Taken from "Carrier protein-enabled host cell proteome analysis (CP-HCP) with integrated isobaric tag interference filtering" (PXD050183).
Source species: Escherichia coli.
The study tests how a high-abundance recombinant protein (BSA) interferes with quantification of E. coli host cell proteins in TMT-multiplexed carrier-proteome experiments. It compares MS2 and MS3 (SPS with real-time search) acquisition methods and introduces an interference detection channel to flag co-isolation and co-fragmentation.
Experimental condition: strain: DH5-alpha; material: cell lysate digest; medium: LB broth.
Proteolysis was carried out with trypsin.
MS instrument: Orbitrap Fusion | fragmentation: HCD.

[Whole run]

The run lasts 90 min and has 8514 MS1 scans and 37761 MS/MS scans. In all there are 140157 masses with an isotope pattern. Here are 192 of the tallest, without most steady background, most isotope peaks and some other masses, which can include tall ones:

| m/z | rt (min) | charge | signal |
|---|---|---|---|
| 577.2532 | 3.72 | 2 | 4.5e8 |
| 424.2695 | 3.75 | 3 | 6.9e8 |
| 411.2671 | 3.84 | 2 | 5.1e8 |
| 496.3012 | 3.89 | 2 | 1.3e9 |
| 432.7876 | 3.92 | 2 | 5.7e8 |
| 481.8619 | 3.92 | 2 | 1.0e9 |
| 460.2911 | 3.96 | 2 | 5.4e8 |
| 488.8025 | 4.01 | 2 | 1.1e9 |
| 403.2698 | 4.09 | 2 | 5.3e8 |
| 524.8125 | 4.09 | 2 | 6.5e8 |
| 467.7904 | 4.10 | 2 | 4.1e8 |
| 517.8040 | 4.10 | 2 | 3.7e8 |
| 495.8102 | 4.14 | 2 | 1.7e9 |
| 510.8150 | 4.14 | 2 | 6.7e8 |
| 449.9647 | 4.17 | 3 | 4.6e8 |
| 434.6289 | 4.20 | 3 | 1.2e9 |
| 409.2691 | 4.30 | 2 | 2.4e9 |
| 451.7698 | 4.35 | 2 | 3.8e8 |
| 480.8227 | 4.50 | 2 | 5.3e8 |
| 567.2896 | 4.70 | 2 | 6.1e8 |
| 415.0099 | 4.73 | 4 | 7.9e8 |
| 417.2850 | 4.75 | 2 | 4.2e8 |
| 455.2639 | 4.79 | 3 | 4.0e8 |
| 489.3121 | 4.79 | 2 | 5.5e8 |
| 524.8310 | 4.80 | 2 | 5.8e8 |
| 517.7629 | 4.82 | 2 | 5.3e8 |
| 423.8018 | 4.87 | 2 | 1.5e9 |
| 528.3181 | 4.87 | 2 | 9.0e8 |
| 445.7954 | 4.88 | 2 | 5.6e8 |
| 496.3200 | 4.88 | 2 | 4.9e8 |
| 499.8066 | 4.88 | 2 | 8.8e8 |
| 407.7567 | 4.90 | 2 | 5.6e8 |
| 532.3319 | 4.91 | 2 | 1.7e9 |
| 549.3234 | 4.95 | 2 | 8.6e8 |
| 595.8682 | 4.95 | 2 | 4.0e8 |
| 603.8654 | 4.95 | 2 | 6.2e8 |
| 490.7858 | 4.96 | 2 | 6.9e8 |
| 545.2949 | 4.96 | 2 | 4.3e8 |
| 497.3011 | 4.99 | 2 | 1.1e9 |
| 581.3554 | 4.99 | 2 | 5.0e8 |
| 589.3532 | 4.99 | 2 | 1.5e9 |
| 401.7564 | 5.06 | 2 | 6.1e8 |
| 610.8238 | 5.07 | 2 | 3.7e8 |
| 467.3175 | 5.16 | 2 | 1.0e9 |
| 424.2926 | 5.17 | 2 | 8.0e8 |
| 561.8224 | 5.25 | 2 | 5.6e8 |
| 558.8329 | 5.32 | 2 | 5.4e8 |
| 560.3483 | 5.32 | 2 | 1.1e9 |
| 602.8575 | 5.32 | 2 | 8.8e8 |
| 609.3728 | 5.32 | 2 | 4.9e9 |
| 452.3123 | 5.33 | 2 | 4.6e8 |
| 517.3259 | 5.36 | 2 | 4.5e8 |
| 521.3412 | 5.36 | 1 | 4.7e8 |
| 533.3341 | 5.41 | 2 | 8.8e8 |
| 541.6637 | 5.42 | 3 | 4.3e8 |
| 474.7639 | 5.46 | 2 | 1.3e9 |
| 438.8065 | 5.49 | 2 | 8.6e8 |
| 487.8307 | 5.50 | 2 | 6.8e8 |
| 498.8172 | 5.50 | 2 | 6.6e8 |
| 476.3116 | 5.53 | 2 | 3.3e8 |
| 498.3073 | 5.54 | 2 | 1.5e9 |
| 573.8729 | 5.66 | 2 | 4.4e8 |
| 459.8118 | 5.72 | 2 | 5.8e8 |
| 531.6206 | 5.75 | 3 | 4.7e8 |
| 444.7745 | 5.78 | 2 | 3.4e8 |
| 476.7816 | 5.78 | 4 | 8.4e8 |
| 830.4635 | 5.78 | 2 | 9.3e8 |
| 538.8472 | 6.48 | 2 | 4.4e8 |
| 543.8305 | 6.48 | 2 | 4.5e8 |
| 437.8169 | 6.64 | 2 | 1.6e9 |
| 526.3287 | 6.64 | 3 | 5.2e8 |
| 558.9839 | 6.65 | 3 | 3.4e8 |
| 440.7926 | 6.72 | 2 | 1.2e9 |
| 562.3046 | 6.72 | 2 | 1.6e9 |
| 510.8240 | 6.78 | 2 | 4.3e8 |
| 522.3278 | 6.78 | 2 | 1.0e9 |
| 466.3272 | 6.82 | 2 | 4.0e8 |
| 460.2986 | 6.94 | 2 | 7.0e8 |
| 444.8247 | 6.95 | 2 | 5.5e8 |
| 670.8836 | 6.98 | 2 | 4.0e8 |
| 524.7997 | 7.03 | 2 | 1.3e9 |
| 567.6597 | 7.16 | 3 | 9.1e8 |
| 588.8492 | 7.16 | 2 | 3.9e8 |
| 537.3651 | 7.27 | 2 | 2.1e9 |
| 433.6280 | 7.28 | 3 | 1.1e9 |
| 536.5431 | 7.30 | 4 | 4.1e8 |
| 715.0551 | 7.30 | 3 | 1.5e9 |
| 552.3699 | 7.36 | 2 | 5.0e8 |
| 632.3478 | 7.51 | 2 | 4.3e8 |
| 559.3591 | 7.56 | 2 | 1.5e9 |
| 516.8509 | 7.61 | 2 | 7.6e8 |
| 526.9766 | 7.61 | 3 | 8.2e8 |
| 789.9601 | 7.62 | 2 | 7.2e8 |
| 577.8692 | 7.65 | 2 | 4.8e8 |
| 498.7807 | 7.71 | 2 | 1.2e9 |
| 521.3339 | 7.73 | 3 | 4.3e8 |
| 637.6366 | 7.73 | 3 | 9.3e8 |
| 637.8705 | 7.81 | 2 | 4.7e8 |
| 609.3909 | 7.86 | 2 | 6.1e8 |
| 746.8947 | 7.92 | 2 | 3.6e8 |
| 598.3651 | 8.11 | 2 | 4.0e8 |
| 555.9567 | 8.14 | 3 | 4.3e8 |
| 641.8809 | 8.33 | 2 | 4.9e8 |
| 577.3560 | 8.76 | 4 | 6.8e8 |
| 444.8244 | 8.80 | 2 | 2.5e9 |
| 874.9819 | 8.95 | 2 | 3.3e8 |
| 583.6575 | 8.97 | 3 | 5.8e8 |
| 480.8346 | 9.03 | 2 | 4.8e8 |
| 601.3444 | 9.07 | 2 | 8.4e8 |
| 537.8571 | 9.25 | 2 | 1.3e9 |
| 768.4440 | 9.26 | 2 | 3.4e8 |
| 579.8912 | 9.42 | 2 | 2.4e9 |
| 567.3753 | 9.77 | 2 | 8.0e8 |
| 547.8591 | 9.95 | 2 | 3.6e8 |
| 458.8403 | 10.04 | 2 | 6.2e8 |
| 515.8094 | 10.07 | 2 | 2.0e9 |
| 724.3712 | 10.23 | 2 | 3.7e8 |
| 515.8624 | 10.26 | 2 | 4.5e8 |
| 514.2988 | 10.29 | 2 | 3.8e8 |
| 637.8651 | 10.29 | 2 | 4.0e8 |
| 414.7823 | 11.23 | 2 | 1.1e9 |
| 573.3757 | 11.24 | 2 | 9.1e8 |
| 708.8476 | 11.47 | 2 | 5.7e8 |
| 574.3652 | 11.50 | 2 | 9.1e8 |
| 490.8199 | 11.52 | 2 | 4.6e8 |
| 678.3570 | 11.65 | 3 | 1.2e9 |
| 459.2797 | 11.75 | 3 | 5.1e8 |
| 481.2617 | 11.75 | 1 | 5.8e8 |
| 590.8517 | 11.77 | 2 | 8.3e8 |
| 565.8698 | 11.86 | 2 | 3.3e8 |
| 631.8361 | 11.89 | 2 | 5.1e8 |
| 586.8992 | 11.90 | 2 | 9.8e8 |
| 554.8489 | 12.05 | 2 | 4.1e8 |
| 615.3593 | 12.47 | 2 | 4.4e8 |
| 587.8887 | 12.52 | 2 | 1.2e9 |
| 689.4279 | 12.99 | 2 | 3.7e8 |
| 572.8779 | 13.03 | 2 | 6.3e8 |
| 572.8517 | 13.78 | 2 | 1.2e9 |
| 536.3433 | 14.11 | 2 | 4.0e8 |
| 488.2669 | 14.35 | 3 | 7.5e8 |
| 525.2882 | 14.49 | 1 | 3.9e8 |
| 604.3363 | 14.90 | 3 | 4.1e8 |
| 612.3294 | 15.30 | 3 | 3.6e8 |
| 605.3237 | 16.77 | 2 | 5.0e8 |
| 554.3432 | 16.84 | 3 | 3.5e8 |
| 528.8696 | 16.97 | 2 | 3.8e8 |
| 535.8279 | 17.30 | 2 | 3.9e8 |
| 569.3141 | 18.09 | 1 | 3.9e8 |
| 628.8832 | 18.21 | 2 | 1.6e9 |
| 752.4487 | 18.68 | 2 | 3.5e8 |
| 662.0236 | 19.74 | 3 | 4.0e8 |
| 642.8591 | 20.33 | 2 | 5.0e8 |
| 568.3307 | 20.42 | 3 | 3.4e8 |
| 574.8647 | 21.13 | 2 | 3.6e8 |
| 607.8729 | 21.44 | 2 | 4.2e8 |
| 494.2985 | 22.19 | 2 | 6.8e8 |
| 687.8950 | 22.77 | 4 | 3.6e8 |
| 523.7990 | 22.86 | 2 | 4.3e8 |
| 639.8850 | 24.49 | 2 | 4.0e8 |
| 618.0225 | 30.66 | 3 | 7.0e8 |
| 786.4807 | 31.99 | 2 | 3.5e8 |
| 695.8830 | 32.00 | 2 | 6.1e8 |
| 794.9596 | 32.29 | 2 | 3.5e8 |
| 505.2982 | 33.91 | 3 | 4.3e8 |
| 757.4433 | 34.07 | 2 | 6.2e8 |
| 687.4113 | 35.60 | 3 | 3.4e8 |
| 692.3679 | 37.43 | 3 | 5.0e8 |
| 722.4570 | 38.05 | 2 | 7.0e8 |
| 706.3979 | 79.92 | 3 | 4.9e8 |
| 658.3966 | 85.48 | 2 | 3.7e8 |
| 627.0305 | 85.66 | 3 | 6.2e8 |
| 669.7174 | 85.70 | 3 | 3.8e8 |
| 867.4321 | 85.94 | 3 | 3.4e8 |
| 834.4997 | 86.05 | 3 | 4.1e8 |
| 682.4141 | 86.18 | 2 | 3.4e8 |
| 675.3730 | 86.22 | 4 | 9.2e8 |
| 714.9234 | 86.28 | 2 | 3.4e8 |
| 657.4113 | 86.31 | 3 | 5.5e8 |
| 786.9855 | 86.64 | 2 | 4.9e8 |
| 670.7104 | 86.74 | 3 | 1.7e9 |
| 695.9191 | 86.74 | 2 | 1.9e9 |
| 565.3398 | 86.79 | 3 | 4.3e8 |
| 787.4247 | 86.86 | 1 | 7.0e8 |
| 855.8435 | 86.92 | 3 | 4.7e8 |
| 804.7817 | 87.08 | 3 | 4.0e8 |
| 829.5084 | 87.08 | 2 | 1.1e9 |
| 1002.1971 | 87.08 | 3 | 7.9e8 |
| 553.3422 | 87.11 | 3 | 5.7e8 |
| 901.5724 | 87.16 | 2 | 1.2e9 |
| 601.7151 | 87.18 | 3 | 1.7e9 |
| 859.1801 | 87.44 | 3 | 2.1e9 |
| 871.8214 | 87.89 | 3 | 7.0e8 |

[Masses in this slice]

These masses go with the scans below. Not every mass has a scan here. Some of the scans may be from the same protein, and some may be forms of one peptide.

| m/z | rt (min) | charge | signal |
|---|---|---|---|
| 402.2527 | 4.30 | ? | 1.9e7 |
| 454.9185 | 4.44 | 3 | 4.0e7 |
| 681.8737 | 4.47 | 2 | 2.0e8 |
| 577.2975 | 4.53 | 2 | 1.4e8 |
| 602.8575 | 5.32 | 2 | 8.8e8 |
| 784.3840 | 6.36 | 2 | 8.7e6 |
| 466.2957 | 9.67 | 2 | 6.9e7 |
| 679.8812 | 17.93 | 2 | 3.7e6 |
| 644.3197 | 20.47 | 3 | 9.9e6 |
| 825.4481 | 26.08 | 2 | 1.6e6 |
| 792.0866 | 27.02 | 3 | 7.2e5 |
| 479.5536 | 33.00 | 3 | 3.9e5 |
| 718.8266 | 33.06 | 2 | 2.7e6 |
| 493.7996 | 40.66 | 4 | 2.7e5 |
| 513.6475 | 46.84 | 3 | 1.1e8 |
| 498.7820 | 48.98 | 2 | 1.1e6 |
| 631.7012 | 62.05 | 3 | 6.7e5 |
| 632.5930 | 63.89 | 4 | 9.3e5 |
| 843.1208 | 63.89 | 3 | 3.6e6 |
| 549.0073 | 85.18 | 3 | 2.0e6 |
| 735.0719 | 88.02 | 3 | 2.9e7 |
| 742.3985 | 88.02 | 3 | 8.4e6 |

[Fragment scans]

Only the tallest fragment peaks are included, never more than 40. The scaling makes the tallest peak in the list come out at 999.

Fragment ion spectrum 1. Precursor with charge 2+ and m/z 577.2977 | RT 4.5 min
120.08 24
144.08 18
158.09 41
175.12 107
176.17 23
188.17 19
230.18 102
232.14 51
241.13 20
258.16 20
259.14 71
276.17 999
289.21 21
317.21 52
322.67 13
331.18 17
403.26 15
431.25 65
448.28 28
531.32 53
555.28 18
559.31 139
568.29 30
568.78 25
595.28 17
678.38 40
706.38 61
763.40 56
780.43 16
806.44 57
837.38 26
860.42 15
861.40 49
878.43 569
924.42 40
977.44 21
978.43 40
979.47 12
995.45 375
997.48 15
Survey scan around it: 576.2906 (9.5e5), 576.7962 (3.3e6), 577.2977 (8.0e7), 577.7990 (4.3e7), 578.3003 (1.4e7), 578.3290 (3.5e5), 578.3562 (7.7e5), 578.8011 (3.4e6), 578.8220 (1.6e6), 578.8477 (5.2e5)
Best candidate: (tmt)-SNQFGDTR
Assignment confidence: 0.99
Also possible: nothing close
From: Protein ElaB (elaB, P0AEH7)
Fragment ions:
120.08 24 Imm-F
144.08 18 n/a
158.09 41 y1-NH3
175.12 107 y1
176.17 23 n/a
188.17 19 n/a
230.18 102 n/a
232.14 51 n/a
241.13 20 n/a
258.16 20 y2-H2O
259.14 71 y2-NH3
276.17 999 y2
289.21 21 a1
317.21 52 b1
322.67 13 n/a
331.18 17 n/a
403.26 15 a2
431.25 65 b2
448.28 28 n/a
531.32 53 a3
555.28 18 n/a
559.31 139 b3
568.29 30 precursor-H2O++
568.78 25 precursor-NH3++
595.28 17 y5
678.38 40 a4
706.38 61 b4
763.40 56 b5
780.43 16 n/a
806.44 57 n/a
837.38 26 y7
860.42 15 b6-H2O
861.40 49 b6-NH3
878.43 569 b6
924.42 40 n/a
977.44 21 n/a
978.43 40 n/a
979.47 12 b7
995.45 375 n/a
997.48 15 n/a

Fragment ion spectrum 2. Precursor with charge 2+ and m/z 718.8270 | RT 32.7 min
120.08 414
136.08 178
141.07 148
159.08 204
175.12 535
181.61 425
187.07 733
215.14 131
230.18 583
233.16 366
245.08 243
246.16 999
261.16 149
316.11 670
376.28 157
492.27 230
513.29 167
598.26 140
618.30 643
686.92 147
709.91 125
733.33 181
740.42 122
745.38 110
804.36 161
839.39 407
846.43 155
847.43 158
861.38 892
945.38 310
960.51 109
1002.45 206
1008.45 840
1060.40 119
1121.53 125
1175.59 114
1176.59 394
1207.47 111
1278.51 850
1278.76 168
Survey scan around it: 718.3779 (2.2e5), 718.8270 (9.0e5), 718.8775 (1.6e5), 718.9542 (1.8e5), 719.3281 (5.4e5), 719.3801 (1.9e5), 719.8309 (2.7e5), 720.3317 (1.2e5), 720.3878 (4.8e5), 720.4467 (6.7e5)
Best candidate: (tmt)-FDMSEYMER
Assignment confidence: 0.99
Also possible: nothing close
From: ATP-dependent Clp protease ATP-binding subunit ClpA (clpA, P0ABI1)
Fragment ions:
120.08 414 Imm-F
136.08 178 Imm-Y
141.07 148 n/a
159.08 204 n/a
175.12 535 y1
181.61 425 n/a
187.07 733 n/a
215.14 131 n/a
230.18 583 n/a
233.16 366 n/a
245.08 243 n/a
246.16 999 n/a
261.16 149 n/a
316.11 670 n/a
376.28 157 n/a
492.27 230 b2
513.29 167 n/a
598.26 140 y4
618.30 643 n/a
686.92 147 n/a
709.91 125 n/a
733.33 181 n/a
740.42 122 n/a
745.38 110 n/a
804.36 161 n/a
839.39 407 b5
846.43 155 n/a
847.43 158 n/a
861.38 892 n/a
945.38 310 y7
960.51 109 n/a
1002.45 206 b6
1008.45 840 n/a
1060.40 119 y8
1121.53 125 n/a
1175.59 114 n/a
1176.59 394 n/a
1207.47 111 n/a
1278.51 850 n/a
1278.76 168 n/a

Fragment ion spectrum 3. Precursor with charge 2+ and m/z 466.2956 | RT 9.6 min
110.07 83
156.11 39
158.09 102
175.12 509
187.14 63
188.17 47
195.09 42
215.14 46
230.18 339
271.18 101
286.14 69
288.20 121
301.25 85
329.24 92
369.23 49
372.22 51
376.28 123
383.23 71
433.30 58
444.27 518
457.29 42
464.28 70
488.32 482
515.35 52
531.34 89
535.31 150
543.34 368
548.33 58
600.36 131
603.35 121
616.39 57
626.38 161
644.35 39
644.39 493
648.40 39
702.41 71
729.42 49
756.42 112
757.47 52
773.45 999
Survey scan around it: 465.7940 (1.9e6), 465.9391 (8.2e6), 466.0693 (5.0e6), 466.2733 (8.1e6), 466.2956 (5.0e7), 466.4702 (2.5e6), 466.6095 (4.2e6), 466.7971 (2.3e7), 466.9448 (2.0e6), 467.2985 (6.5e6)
Best candidate: unknown

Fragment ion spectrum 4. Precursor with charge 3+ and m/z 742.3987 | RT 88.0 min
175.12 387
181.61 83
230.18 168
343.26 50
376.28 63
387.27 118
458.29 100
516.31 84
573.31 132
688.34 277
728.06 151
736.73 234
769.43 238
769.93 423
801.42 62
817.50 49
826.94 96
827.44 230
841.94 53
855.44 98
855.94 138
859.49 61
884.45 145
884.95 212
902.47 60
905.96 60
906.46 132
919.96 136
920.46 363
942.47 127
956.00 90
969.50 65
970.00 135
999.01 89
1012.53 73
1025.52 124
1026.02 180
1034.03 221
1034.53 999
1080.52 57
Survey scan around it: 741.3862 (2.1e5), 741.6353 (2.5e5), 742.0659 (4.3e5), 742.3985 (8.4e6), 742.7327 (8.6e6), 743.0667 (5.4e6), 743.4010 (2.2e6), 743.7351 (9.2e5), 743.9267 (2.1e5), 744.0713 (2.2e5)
Best candidate: (tmt)-IDDDLTLLSETLEEVLR plus a sodium ion in place of a proton (+21.982 Da), site not determined
Assignment confidence: 0.90
Also possible: nothing close
From: Protein ElaB (elaB, P0AEH7)
Fragment ions:
175.12 387 y1
181.61 83 n/a
230.18 168 n/a
343.26 50 b1
376.28 63 n/a
387.27 118 y3
458.29 100 b2
516.31 84 y4
573.31 132 b3
688.34 277 b4
728.06 151 n/a
736.73 234 precursor-NH3+++
769.43 238 y13++
769.93 423 y13++ isotope
801.42 62 b5
817.50 49 n/a
826.94 96 y14++
827.44 230 n/a
841.94 53 n/a
855.44 98 n/a
855.94 138 n/a
859.49 61 y7
884.45 145 y15++
884.95 212 y15++ isotope
902.47 60 b6
905.96 60 n/a
906.46 132 n/a
919.96 136 n/a
920.46 363 n/a
942.47 127 n/a
956.00 90 n/a
969.50 65 n/a
970.00 135 n/a
999.01 89 n/a
1012.53 73 n/a
1025.52 124 n/a
1026.02 180 n/a
1034.03 221 n/a
1034.53 999 n/a
1080.52 57 y9-NH3

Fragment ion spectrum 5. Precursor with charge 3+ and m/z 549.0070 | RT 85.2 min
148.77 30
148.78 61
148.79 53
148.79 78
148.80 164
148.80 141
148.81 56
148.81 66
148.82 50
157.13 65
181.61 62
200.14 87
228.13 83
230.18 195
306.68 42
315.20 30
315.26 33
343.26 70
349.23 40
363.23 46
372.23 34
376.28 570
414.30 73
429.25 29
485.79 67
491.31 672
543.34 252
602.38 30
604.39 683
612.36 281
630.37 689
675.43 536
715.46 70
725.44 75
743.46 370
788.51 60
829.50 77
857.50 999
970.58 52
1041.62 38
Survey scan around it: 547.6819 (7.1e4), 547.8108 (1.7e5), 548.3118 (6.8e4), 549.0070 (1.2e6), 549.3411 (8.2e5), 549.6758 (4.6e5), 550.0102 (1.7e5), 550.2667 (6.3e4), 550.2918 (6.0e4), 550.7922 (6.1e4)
Best candidate: (tmt)-IAESINIALDK(tmt)
Assignment confidence: 0.99
Also possible: nothing close
From: Probable endonuclease 4 (nfo, P0A6C2)
Fragment ions:
148.77 30 n/a
148.78 61 n/a
148.79 53 n/a
148.79 78 n/a
148.80 164 n/a
148.80 141 n/a
148.81 56 n/a
148.81 66 n/a
148.82 50 n/a
157.13 65 n/a
181.61 62 n/a
200.14 87 n/a
228.13 83 n/a
230.18 195 n/a
306.68 42 n/a
315.20 30 n/a
315.26 33 a1
343.26 70 b1
349.23 40 n/a
363.23 46 n/a
372.23 34 n/a
376.28 570 y1
414.30 73 b2
429.25 29 n/a
485.79 67 n/a
491.31 672 y2
543.34 252 b3
602.38 30 a4
604.39 683 y3
612.36 281 b4-H2O
630.37 689 b4
675.43 536 y4
715.46 70 a5
725.44 75 b5-H2O
743.46 370 b5
788.51 60 y5
829.50 77 a6
857.50 999 b6
970.58 52 b7
1041.62 38 b8

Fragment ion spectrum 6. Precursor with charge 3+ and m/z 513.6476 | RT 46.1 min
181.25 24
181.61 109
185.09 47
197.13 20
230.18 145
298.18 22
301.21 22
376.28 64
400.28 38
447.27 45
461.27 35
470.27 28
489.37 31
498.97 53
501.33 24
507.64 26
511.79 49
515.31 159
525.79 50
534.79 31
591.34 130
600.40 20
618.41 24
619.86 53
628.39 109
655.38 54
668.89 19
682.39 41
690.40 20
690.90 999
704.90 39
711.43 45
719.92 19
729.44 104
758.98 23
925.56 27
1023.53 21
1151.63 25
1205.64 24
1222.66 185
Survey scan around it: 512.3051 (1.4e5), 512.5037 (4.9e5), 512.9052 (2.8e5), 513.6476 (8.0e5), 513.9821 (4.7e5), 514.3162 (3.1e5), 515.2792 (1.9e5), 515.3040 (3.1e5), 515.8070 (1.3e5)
Best candidate: (tmt)-AIEALTEAIK(tmt) + a sodium ion in place of a proton (+21.982 Da) (site open)
Assignment confidence: 0.40
Also possible: nothing close
From: ATP-dependent Clp protease ATP-binding subunit ClpA (clpA, P0ABI1), if the peptide is right
Fragment ions:
181.25 24 n/a
181.61 109 n/a
185.09 47 n/a
197.13 20 n/a
230.18 145 n/a
298.18 22 n/a
301.21 22 b1
376.28 64 y1
400.28 38 n/a
447.27 45 n/a
461.27 35 n/a
470.27 28 n/a
489.37 31 y2
498.97 53 n/a
501.33 24 n/a
507.64 26 precursor-H2O+++
511.79 49 n/a
515.31 159 n/a
525.79 50 n/a
534.79 31 n/a
591.34 130 n/a
600.40 20 n/a
618.41 24 n/a
619.86 53 y9++
628.39 109 n/a
655.38 54 n/a
668.89 19 n/a
682.39 41 n/a
690.40 20 n/a
690.90 999 n/a
704.90 39 n/a
711.43 45 y4
719.92 19 n/a
729.44 104 n/a
758.98 23 n/a
925.56 27 y6
1023.53 21 n/a
1151.63 25 n/a
1205.64 24 n/a
1222.66 185 n/a

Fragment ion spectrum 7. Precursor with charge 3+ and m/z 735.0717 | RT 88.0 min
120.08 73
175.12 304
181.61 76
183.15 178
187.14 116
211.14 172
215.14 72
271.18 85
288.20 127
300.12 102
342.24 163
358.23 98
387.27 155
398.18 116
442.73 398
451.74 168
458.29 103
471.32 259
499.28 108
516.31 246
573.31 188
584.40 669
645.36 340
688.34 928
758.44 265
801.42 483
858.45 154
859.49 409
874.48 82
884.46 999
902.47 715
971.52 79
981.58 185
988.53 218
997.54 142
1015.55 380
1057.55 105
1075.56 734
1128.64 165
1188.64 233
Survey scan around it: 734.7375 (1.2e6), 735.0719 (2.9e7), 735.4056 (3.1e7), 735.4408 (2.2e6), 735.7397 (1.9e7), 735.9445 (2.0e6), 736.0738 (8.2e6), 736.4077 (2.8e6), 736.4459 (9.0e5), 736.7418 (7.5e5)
Relative to scan 4, the neutral mass is about 21.98 Da lighter. Shared peaks include scan 4's b4, b5, b6, y1, y3, y4 and y7.
Best candidate: (tmt)-IDDDLTLLSETLEEVLR
Assignment confidence: 0.99
Also possible: nothing close
From: Protein ElaB (elaB, P0AEH7)
Fragment ions:
120.08 73 n/a
175.12 304 y1
181.61 76 n/a
183.15 178 n/a
187.14 116 int LT-CO
211.14 172 n/a
215.14 72 int LT
271.18 85 y2-NH3
288.20 127 y2
300.12 102 n/a
342.24 163 n/a
358.23 98 n/a
387.27 155 y3
398.18 116 n/a
442.73 398 n/a
451.74 168 n/a
458.29 103 n/a
471.32 259 n/a
499.28 108 n/a
516.31 246 y4
573.31 188 n/a
584.40 669 n/a
645.36 340 y5
688.34 928 b4
758.44 265 y6
801.42 483 b5
858.45 154 n/a
859.49 409 y7
874.48 82 a6
884.46 999 b6-H2O
902.47 715 b6
971.52 79 n/a
981.58 185 n/a
988.53 218 y8
997.54 142 b7-H2O
1015.55 380 b7
1057.55 105 y9-H2O
1075.56 734 y9
1128.64 165 b8
1188.64 233 y10

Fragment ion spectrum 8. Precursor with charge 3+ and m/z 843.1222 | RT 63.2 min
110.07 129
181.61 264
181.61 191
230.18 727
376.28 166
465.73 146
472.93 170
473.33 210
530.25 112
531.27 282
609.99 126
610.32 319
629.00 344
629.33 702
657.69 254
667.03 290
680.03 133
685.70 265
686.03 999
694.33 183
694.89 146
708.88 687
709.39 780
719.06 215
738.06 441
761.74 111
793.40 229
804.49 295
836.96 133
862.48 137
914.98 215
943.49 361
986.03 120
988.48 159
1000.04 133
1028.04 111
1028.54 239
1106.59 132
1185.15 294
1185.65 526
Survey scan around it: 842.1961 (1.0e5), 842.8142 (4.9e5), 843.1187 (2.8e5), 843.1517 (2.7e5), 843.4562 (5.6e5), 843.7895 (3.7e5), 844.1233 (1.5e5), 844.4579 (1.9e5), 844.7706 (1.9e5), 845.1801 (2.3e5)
Best candidate: (tmt)-ADDYVHEK(tmt)PWQGIGVGAAVG
Assignment confidence: 0.90
Also possible: nothing close
From: Protein ElaB (elaB, P0AEH7)
Fragment ions:
110.07 129 Imm-H
181.61 264 n/a
181.61 191 n/a
230.18 727 n/a
376.28 166 n/a
465.73 146 b6++
472.93 170 n/a
473.33 210 n/a
530.25 112 b7++
531.27 282 b3
609.99 126 n/a
610.32 319 n/a
629.00 344 n/a
629.33 702 n/a
657.69 254 n/a
667.03 290 n/a
680.03 133 n/a
685.70 265 n/a
686.03 999 n/a
694.33 183 b4
694.89 146 n/a
708.88 687 b8++
709.39 780 b8++ isotope
719.06 215 n/a
738.06 441 n/a
761.74 111 n/a
793.40 229 b5
804.49 295 n/a
836.96 133 n/a
862.48 137 n/a
914.98 215 n/a
943.49 361 n/a
986.03 120 n/a
988.48 159 n/a
1000.04 133 n/a
1028.04 111 b14++
1028.54 239 b14++ isotope
1106.59 132 n/a
1185.15 294 n/a
1185.65 526 n/a

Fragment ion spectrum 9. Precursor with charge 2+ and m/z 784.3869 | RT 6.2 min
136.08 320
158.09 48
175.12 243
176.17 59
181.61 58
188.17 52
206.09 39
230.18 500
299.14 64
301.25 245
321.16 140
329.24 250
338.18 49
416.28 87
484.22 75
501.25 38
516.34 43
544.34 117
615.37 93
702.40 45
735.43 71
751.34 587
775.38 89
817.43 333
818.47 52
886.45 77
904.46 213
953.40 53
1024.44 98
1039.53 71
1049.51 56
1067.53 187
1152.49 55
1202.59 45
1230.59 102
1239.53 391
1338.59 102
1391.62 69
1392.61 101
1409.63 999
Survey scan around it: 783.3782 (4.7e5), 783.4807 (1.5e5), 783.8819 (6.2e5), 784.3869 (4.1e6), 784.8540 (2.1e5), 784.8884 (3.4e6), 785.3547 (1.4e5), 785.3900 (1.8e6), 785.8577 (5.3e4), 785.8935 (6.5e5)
Best candidate: (tmt)-VSQASDSYYYR
Assignment confidence: 0.99
Also possible: nothing close
From: Protein ElaB (elaB, P0AEH7)
Fragment ions:
136.08 320 Imm-Y
158.09 48 y1-NH3
175.12 243 y1
176.17 59 n/a
181.61 58 n/a
188.17 52 n/a
206.09 39 n/a
230.18 500 n/a
299.14 64 n/a
301.25 245 n/a
321.16 140 y2-NH3
329.24 250 b1
338.18 49 y2
416.28 87 b2
484.22 75 y3-NH3
501.25 38 y3
516.34 43 a3
544.34 117 b3
615.37 93 b4
702.40 45 b5
735.43 71 n/a
751.34 587 y5
775.38 89 precursor-H2O++
817.43 333 b6
818.47 52 n/a
886.45 77 b7-H2O
904.46 213 b7
953.40 53 y7
1024.44 98 y8
1039.53 71 a8
1049.51 56 b8-H2O
1067.53 187 b8
1152.49 55 y9
1202.59 45 a9
1230.59 102 b9
1239.53 391 y10
1338.59 102 n/a
1391.62 69 n/a
1392.61 101 n/a
1409.63 999 n/a

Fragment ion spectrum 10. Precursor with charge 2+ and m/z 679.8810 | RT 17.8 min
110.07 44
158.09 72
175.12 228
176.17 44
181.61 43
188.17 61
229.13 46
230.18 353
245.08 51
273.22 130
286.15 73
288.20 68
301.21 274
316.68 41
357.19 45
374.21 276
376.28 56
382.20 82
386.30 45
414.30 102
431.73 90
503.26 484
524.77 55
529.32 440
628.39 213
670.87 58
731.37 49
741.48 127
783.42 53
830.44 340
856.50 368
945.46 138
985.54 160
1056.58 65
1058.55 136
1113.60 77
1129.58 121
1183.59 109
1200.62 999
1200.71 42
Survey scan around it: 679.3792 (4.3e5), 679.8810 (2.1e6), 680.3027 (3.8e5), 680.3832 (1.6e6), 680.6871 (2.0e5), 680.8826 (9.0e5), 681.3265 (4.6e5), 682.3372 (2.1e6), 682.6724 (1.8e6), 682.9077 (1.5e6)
Best candidate: (tmt)-AIDVIDEAGAR
Assignment confidence: 0.99
Also possible: nothing close
From: ATP-dependent Clp protease ATP-binding subunit ClpA (clpA, P0ABI1)
Fragment ions:
110.07 44 n/a
158.09 72 y1-NH3
175.12 228 y1
176.17 44 n/a
181.61 43 n/a
188.17 61 n/a
229.13 46 y2-NH3
230.18 353 n/a
245.08 51 int DE
273.22 130 n/a
286.15 73 y3-NH3
288.20 68 n/a
301.21 274 b1
316.68 41 n/a
357.19 45 y4-NH3
374.21 276 y4
376.28 56 n/a
382.20 82 n/a
386.30 45 a2
414.30 102 b2
431.73 90 n/a
503.26 484 y5
524.77 55 n/a
529.32 440 b3
628.39 213 b4
670.87 58 precursor-H2O++
731.37 49 y7
741.48 127 b5
783.42 53 n/a
830.44 340 y8
856.50 368 b6
945.46 138 y9
985.54 160 b7
1056.58 65 b8
1058.55 136 y10
1113.60 77 b9
1129.58 121 n/a
1183.59 109 n/a
1200.62 999 n/a
1200.71 42 n/a

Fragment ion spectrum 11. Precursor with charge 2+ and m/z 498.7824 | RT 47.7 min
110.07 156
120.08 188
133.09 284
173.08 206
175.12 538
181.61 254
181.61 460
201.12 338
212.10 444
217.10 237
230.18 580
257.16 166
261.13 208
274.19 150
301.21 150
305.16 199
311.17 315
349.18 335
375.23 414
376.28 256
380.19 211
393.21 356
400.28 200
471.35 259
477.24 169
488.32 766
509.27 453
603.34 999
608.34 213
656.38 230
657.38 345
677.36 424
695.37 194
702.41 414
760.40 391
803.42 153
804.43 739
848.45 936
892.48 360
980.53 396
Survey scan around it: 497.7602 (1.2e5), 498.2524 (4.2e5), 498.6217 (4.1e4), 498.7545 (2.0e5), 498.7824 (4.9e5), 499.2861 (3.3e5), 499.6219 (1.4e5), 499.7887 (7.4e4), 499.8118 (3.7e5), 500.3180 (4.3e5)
Best candidate: no confident match

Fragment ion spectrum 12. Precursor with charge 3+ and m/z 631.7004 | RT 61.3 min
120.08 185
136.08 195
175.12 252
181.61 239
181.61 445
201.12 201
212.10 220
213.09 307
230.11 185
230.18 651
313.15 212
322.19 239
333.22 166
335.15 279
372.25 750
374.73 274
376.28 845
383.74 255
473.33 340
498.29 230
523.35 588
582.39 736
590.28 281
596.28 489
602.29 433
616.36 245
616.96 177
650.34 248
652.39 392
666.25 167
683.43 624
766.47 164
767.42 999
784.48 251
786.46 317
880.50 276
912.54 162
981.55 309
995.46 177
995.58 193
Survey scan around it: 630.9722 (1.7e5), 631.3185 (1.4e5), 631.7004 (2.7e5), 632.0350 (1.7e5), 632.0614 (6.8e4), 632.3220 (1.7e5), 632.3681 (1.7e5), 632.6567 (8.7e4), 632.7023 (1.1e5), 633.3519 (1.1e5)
Best candidate: (tmt)-AAPLTTQTIDEFK(tmt)
Assignment confidence: 0.99
Also possible: nothing close
From: Probable endonuclease 4 (nfo, P0A6C2)
Fragment ions:
120.08 185 Imm-F
136.08 195 n/a
175.12 252 n/a
181.61 239 n/a
181.61 445 n/a
201.12 201 n/a
212.10 220 int TQ-H2O
213.09 307 n/a
230.11 185 int TQ
230.18 651 n/a
313.15 212 n/a
322.19 239 n/a
333.22 166 n/a
335.15 279 n/a
372.25 750 b2
374.73 274 n/a
376.28 845 y1
383.74 255 n/a
473.33 340 n/a
498.29 230 n/a
523.35 588 y2
582.39 736 b4
590.28 281 n/a
596.28 489 n/a
602.29 433 n/a
616.36 245 n/a
616.96 177 n/a
650.34 248 n/a
652.39 392 y3
666.25 167 n/a
683.43 624 b5
766.47 164 b6-H2O
767.42 999 y4
784.48 251 b6
786.46 317 n/a
880.50 276 y5
912.54 162 b7
981.55 309 y6
995.46 177 n/a
995.58 193 b8-H2O

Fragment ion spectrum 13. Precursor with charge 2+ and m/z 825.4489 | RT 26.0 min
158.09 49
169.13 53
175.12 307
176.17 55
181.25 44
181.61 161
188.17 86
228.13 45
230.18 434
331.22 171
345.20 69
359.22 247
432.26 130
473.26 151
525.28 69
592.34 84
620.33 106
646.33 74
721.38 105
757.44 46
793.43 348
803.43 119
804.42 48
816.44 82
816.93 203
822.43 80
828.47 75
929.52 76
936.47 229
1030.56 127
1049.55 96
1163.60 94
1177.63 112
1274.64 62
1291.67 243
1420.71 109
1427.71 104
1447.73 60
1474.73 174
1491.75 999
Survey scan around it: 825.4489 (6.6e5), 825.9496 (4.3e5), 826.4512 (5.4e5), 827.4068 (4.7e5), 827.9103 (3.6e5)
Best candidate: (tmt)-ENFTTNLNQLAR
Assignment confidence: 0.99
Also possible: nothing close
From: ATP-dependent Clp protease ATP-binding subunit ClpA (clpA, P0ABI1)
Fragment ions:
158.09 49 y1-NH3
169.13 53 n/a
175.12 307 y1
176.17 55 n/a
181.25 44 n/a
181.61 161 n/a
188.17 86 n/a
228.13 45 int NL
230.18 434 n/a
331.22 171 a1
345.20 69 n/a
359.22 247 b1
432.26 130 n/a
473.26 151 b2
525.28 69 n/a
592.34 84 a3
620.33 106 b3
646.33 74 y11++
721.38 105 b4
757.44 46 n/a
793.43 348 n/a
803.43 119 n/a
804.42 48 b5-H2O
816.44 82 precursor-H2O++
816.93 203 precursor-NH3++
822.43 80 b5
828.47 75 y7
929.52 76 y8
936.47 229 b6
1030.56 127 y9
1049.55 96 b7
1163.60 94 b8
1177.63 112 y10
1274.64 62 b9-NH3
1291.67 243 b9
1420.71 109 n/a
1427.71 104 n/a
1447.73 60 n/a
1474.73 174 n/a
1491.75 999 n/a

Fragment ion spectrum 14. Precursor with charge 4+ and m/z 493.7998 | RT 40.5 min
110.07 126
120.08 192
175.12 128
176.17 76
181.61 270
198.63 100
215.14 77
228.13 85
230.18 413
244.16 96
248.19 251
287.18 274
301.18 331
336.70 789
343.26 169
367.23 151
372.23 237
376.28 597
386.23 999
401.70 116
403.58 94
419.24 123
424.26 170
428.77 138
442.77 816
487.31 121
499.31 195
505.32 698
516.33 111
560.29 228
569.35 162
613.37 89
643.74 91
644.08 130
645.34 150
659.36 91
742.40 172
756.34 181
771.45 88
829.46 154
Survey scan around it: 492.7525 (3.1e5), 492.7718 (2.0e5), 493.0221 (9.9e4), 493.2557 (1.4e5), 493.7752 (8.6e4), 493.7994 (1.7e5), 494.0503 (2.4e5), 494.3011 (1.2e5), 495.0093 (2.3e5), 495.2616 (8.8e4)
Best candidate: (tmt)-HPHAVLLLDEIEK(tmt)
Assignment confidence: 0.99
Also possible: nothing close
From: ATP-dependent Clp protease ATP-binding subunit ClpA (clpA, P0ABI1)
Fragment ions:
110.07 126 Imm-H
120.08 192 n/a
175.12 128 n/a
176.17 76 n/a
181.61 270 n/a
198.63 100 n/a
215.14 77 n/a
228.13 85 n/a
230.18 413 n/a
244.16 96 y2-H2O++
248.19 251 n/a
287.18 274 n/a
301.18 331 b3++
336.70 789 b4++
343.26 169 n/a
367.23 151 b1
372.23 237 n/a
376.28 597 y1
386.23 999 b5++
401.70 116 n/a
403.58 94 n/a
419.24 123 n/a
424.26 170 n/a
428.77 138 n/a
442.77 816 b6++
487.31 121 y2-H2O
499.31 195 b7++
505.32 698 y2
516.33 111 n/a
560.29 228 n/a
569.35 162 n/a
613.37 89 b9++
643.74 91 n/a
644.08 130 n/a
645.34 150 n/a
659.36 91 n/a
742.40 172 n/a
756.34 181 n/a
771.45 88 b5
829.46 154 n/a

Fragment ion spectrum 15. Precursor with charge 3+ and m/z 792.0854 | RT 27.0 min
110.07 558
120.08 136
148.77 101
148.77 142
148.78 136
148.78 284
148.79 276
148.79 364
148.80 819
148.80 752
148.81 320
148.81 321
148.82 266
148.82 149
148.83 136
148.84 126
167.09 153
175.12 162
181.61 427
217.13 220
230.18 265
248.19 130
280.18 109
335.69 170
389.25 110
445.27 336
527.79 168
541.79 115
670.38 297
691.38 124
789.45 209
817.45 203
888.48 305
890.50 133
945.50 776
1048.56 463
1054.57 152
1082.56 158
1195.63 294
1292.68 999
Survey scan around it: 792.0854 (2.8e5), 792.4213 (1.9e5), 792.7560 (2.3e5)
Best candidate: (tmt)-TNPQFAGHPFGTTVTAETLR
Assignment confidence: 0.99
Also possible: nothing close
From: Sulfur acceptor protein CsdE (csdE, P0AGF3)
Fragment ions:
110.07 558 Imm-H
120.08 136 Imm-F
148.77 101 n/a
148.77 142 n/a
148.78 136 n/a
148.78 284 n/a
148.79 276 n/a
148.79 364 n/a
148.80 819 n/a
148.80 752 n/a
148.81 320 n/a
148.81 321 n/a
148.82 266 n/a
148.82 149 n/a
148.83 136 n/a
148.84 126 n/a
167.09 153 n/a
175.12 162 y1
181.61 427 n/a
217.13 220 n/a
230.18 265 n/a
248.19 130 n/a
280.18 109 n/a
335.69 170 n/a
389.25 110 y3
445.27 336 b2
527.79 168 n/a
541.79 115 b8++
670.38 297 b4
691.38 124 n/a
789.45 209 y7
817.45 203 b5
888.48 305 b6
890.50 133 y8
945.50 776 b7
1048.56 463 y10
1054.57 152 a8
1082.56 158 b8
1195.63 294 y11
1292.68 999 y12

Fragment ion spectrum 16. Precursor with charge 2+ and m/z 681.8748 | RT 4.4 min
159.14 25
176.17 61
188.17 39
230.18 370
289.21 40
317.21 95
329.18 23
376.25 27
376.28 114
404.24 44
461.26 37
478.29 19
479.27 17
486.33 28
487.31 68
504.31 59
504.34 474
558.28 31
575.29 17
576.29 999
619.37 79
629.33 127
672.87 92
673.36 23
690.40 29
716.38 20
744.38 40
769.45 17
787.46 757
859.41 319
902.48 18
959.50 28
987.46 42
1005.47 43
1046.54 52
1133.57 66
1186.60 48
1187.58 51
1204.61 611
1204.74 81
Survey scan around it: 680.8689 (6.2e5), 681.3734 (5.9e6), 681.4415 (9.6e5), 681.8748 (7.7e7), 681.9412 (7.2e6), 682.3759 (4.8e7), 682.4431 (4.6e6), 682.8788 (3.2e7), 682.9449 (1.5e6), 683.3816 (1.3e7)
Best candidate: (tmt)-SSGDPADQK(tmt)
Assignment confidence: 0.99
Also possible: nothing close
From: Protein ElaB (elaB, P0AEH7)
Fragment ions:
159.14 25 n/a
176.17 61 n/a
188.17 39 n/a
230.18 370 n/a
289.21 40 a1
317.21 95 b1
329.18 23 n/a
376.25 27 a2
376.28 114 y1
404.24 44 b2
461.26 37 b3
478.29 19 n/a
479.27 17 n/a
486.33 28 y2-H2O
487.31 68 y2-NH3
504.31 59 n/a
504.34 474 y2
558.28 31 b4-H2O
575.29 17 n/a
576.29 999 b4
619.37 79 y3
629.33 127 n/a
672.87 92 precursor-H2O++
673.36 23 precursor-NH3++
690.40 29 y4
716.38 20 a6
744.38 40 b6
769.45 17 y5-H2O
787.46 757 y5
859.41 319 b7
902.48 18 y6
959.50 28 y7
987.46 42 b8
1005.47 43 n/a
1046.54 52 y8
1133.57 66 n/a
1186.60 48 n/a
1187.58 51 n/a
1204.61 611 n/a
1204.74 81 n/a

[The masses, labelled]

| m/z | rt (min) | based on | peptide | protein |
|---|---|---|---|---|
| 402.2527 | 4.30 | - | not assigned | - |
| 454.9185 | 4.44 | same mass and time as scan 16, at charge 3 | (tmt)-SSGDPADQK(tmt) | elaB |
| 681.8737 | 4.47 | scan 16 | (tmt)-SSGDPADQK(tmt) | elaB |
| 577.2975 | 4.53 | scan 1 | (tmt)-SNQFGDTR | elaB |
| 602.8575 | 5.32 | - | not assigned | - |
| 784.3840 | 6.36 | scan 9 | (tmt)-VSQASDSYYYR | elaB |
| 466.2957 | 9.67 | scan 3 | not assigned | - |
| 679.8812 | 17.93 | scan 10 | (tmt)-AIDVIDEAGAR | clpA |
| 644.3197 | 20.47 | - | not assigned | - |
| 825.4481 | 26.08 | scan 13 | (tmt)-ENFTTNLNQLAR | clpA |
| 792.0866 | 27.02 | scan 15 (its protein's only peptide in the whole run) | (tmt)-TNPQFAGHPFGTTVTAETLR | csdE (rests on one peptide) |
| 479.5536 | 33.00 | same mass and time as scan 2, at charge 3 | (tmt)-FDMSEYMER | clpA |
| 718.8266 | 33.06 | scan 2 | (tmt)-FDMSEYMER | clpA |
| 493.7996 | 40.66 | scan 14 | (tmt)-HPHAVLLLDEIEK(tmt) | clpA |
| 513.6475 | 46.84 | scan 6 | (tmt)-AIEALTEAIK(tmt) + a sodium ion in place of a proton (+21.982 Da) (site open) (only a guess) | clpA, if the peptide is right |
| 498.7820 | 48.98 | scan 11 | not assigned | - |
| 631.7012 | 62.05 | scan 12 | (tmt)-AAPLTTQTIDEFK(tmt) | nfo |
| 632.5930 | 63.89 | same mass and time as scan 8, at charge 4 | (tmt)-ADDYVHEK(tmt)PWQGIGVGAAVG | elaB |
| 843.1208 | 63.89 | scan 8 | (tmt)-ADDYVHEK(tmt)PWQGIGVGAAVG | elaB |
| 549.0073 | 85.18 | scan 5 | (tmt)-IAESINIALDK(tmt) | nfo |
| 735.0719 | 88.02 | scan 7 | (tmt)-IDDDLTLLSETLEEVLR | elaB |
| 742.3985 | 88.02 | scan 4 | (tmt)-IDDDLTLLSETLEEVLR plus a sodium ion in place of a proton (+21.982 Da), site not determined | elaB |

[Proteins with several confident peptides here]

- Scans 1, 4, 7, 8, 9 and 16: 5 peptides of Protein ElaB (elaB, P0AEH7). These scans cover residues 2-35, 54-64 and 72-91 of its 101 residues.
- Scans 2, 10, 13 and 14: 4 peptides of ATP-dependent Clp protease ATP-binding subunit ClpA (clpA, P0ABI1). These scans cover residues 170-181, 398-408, 519-527 and 556-568 of its 758 residues. Scan 6 may belong here too.
- Scans 5 and 12: 2 peptides of Probable endonuclease 4 (nfo, P0A6C2). These scans cover residues 41-53 and 126-136 of its 285 residues.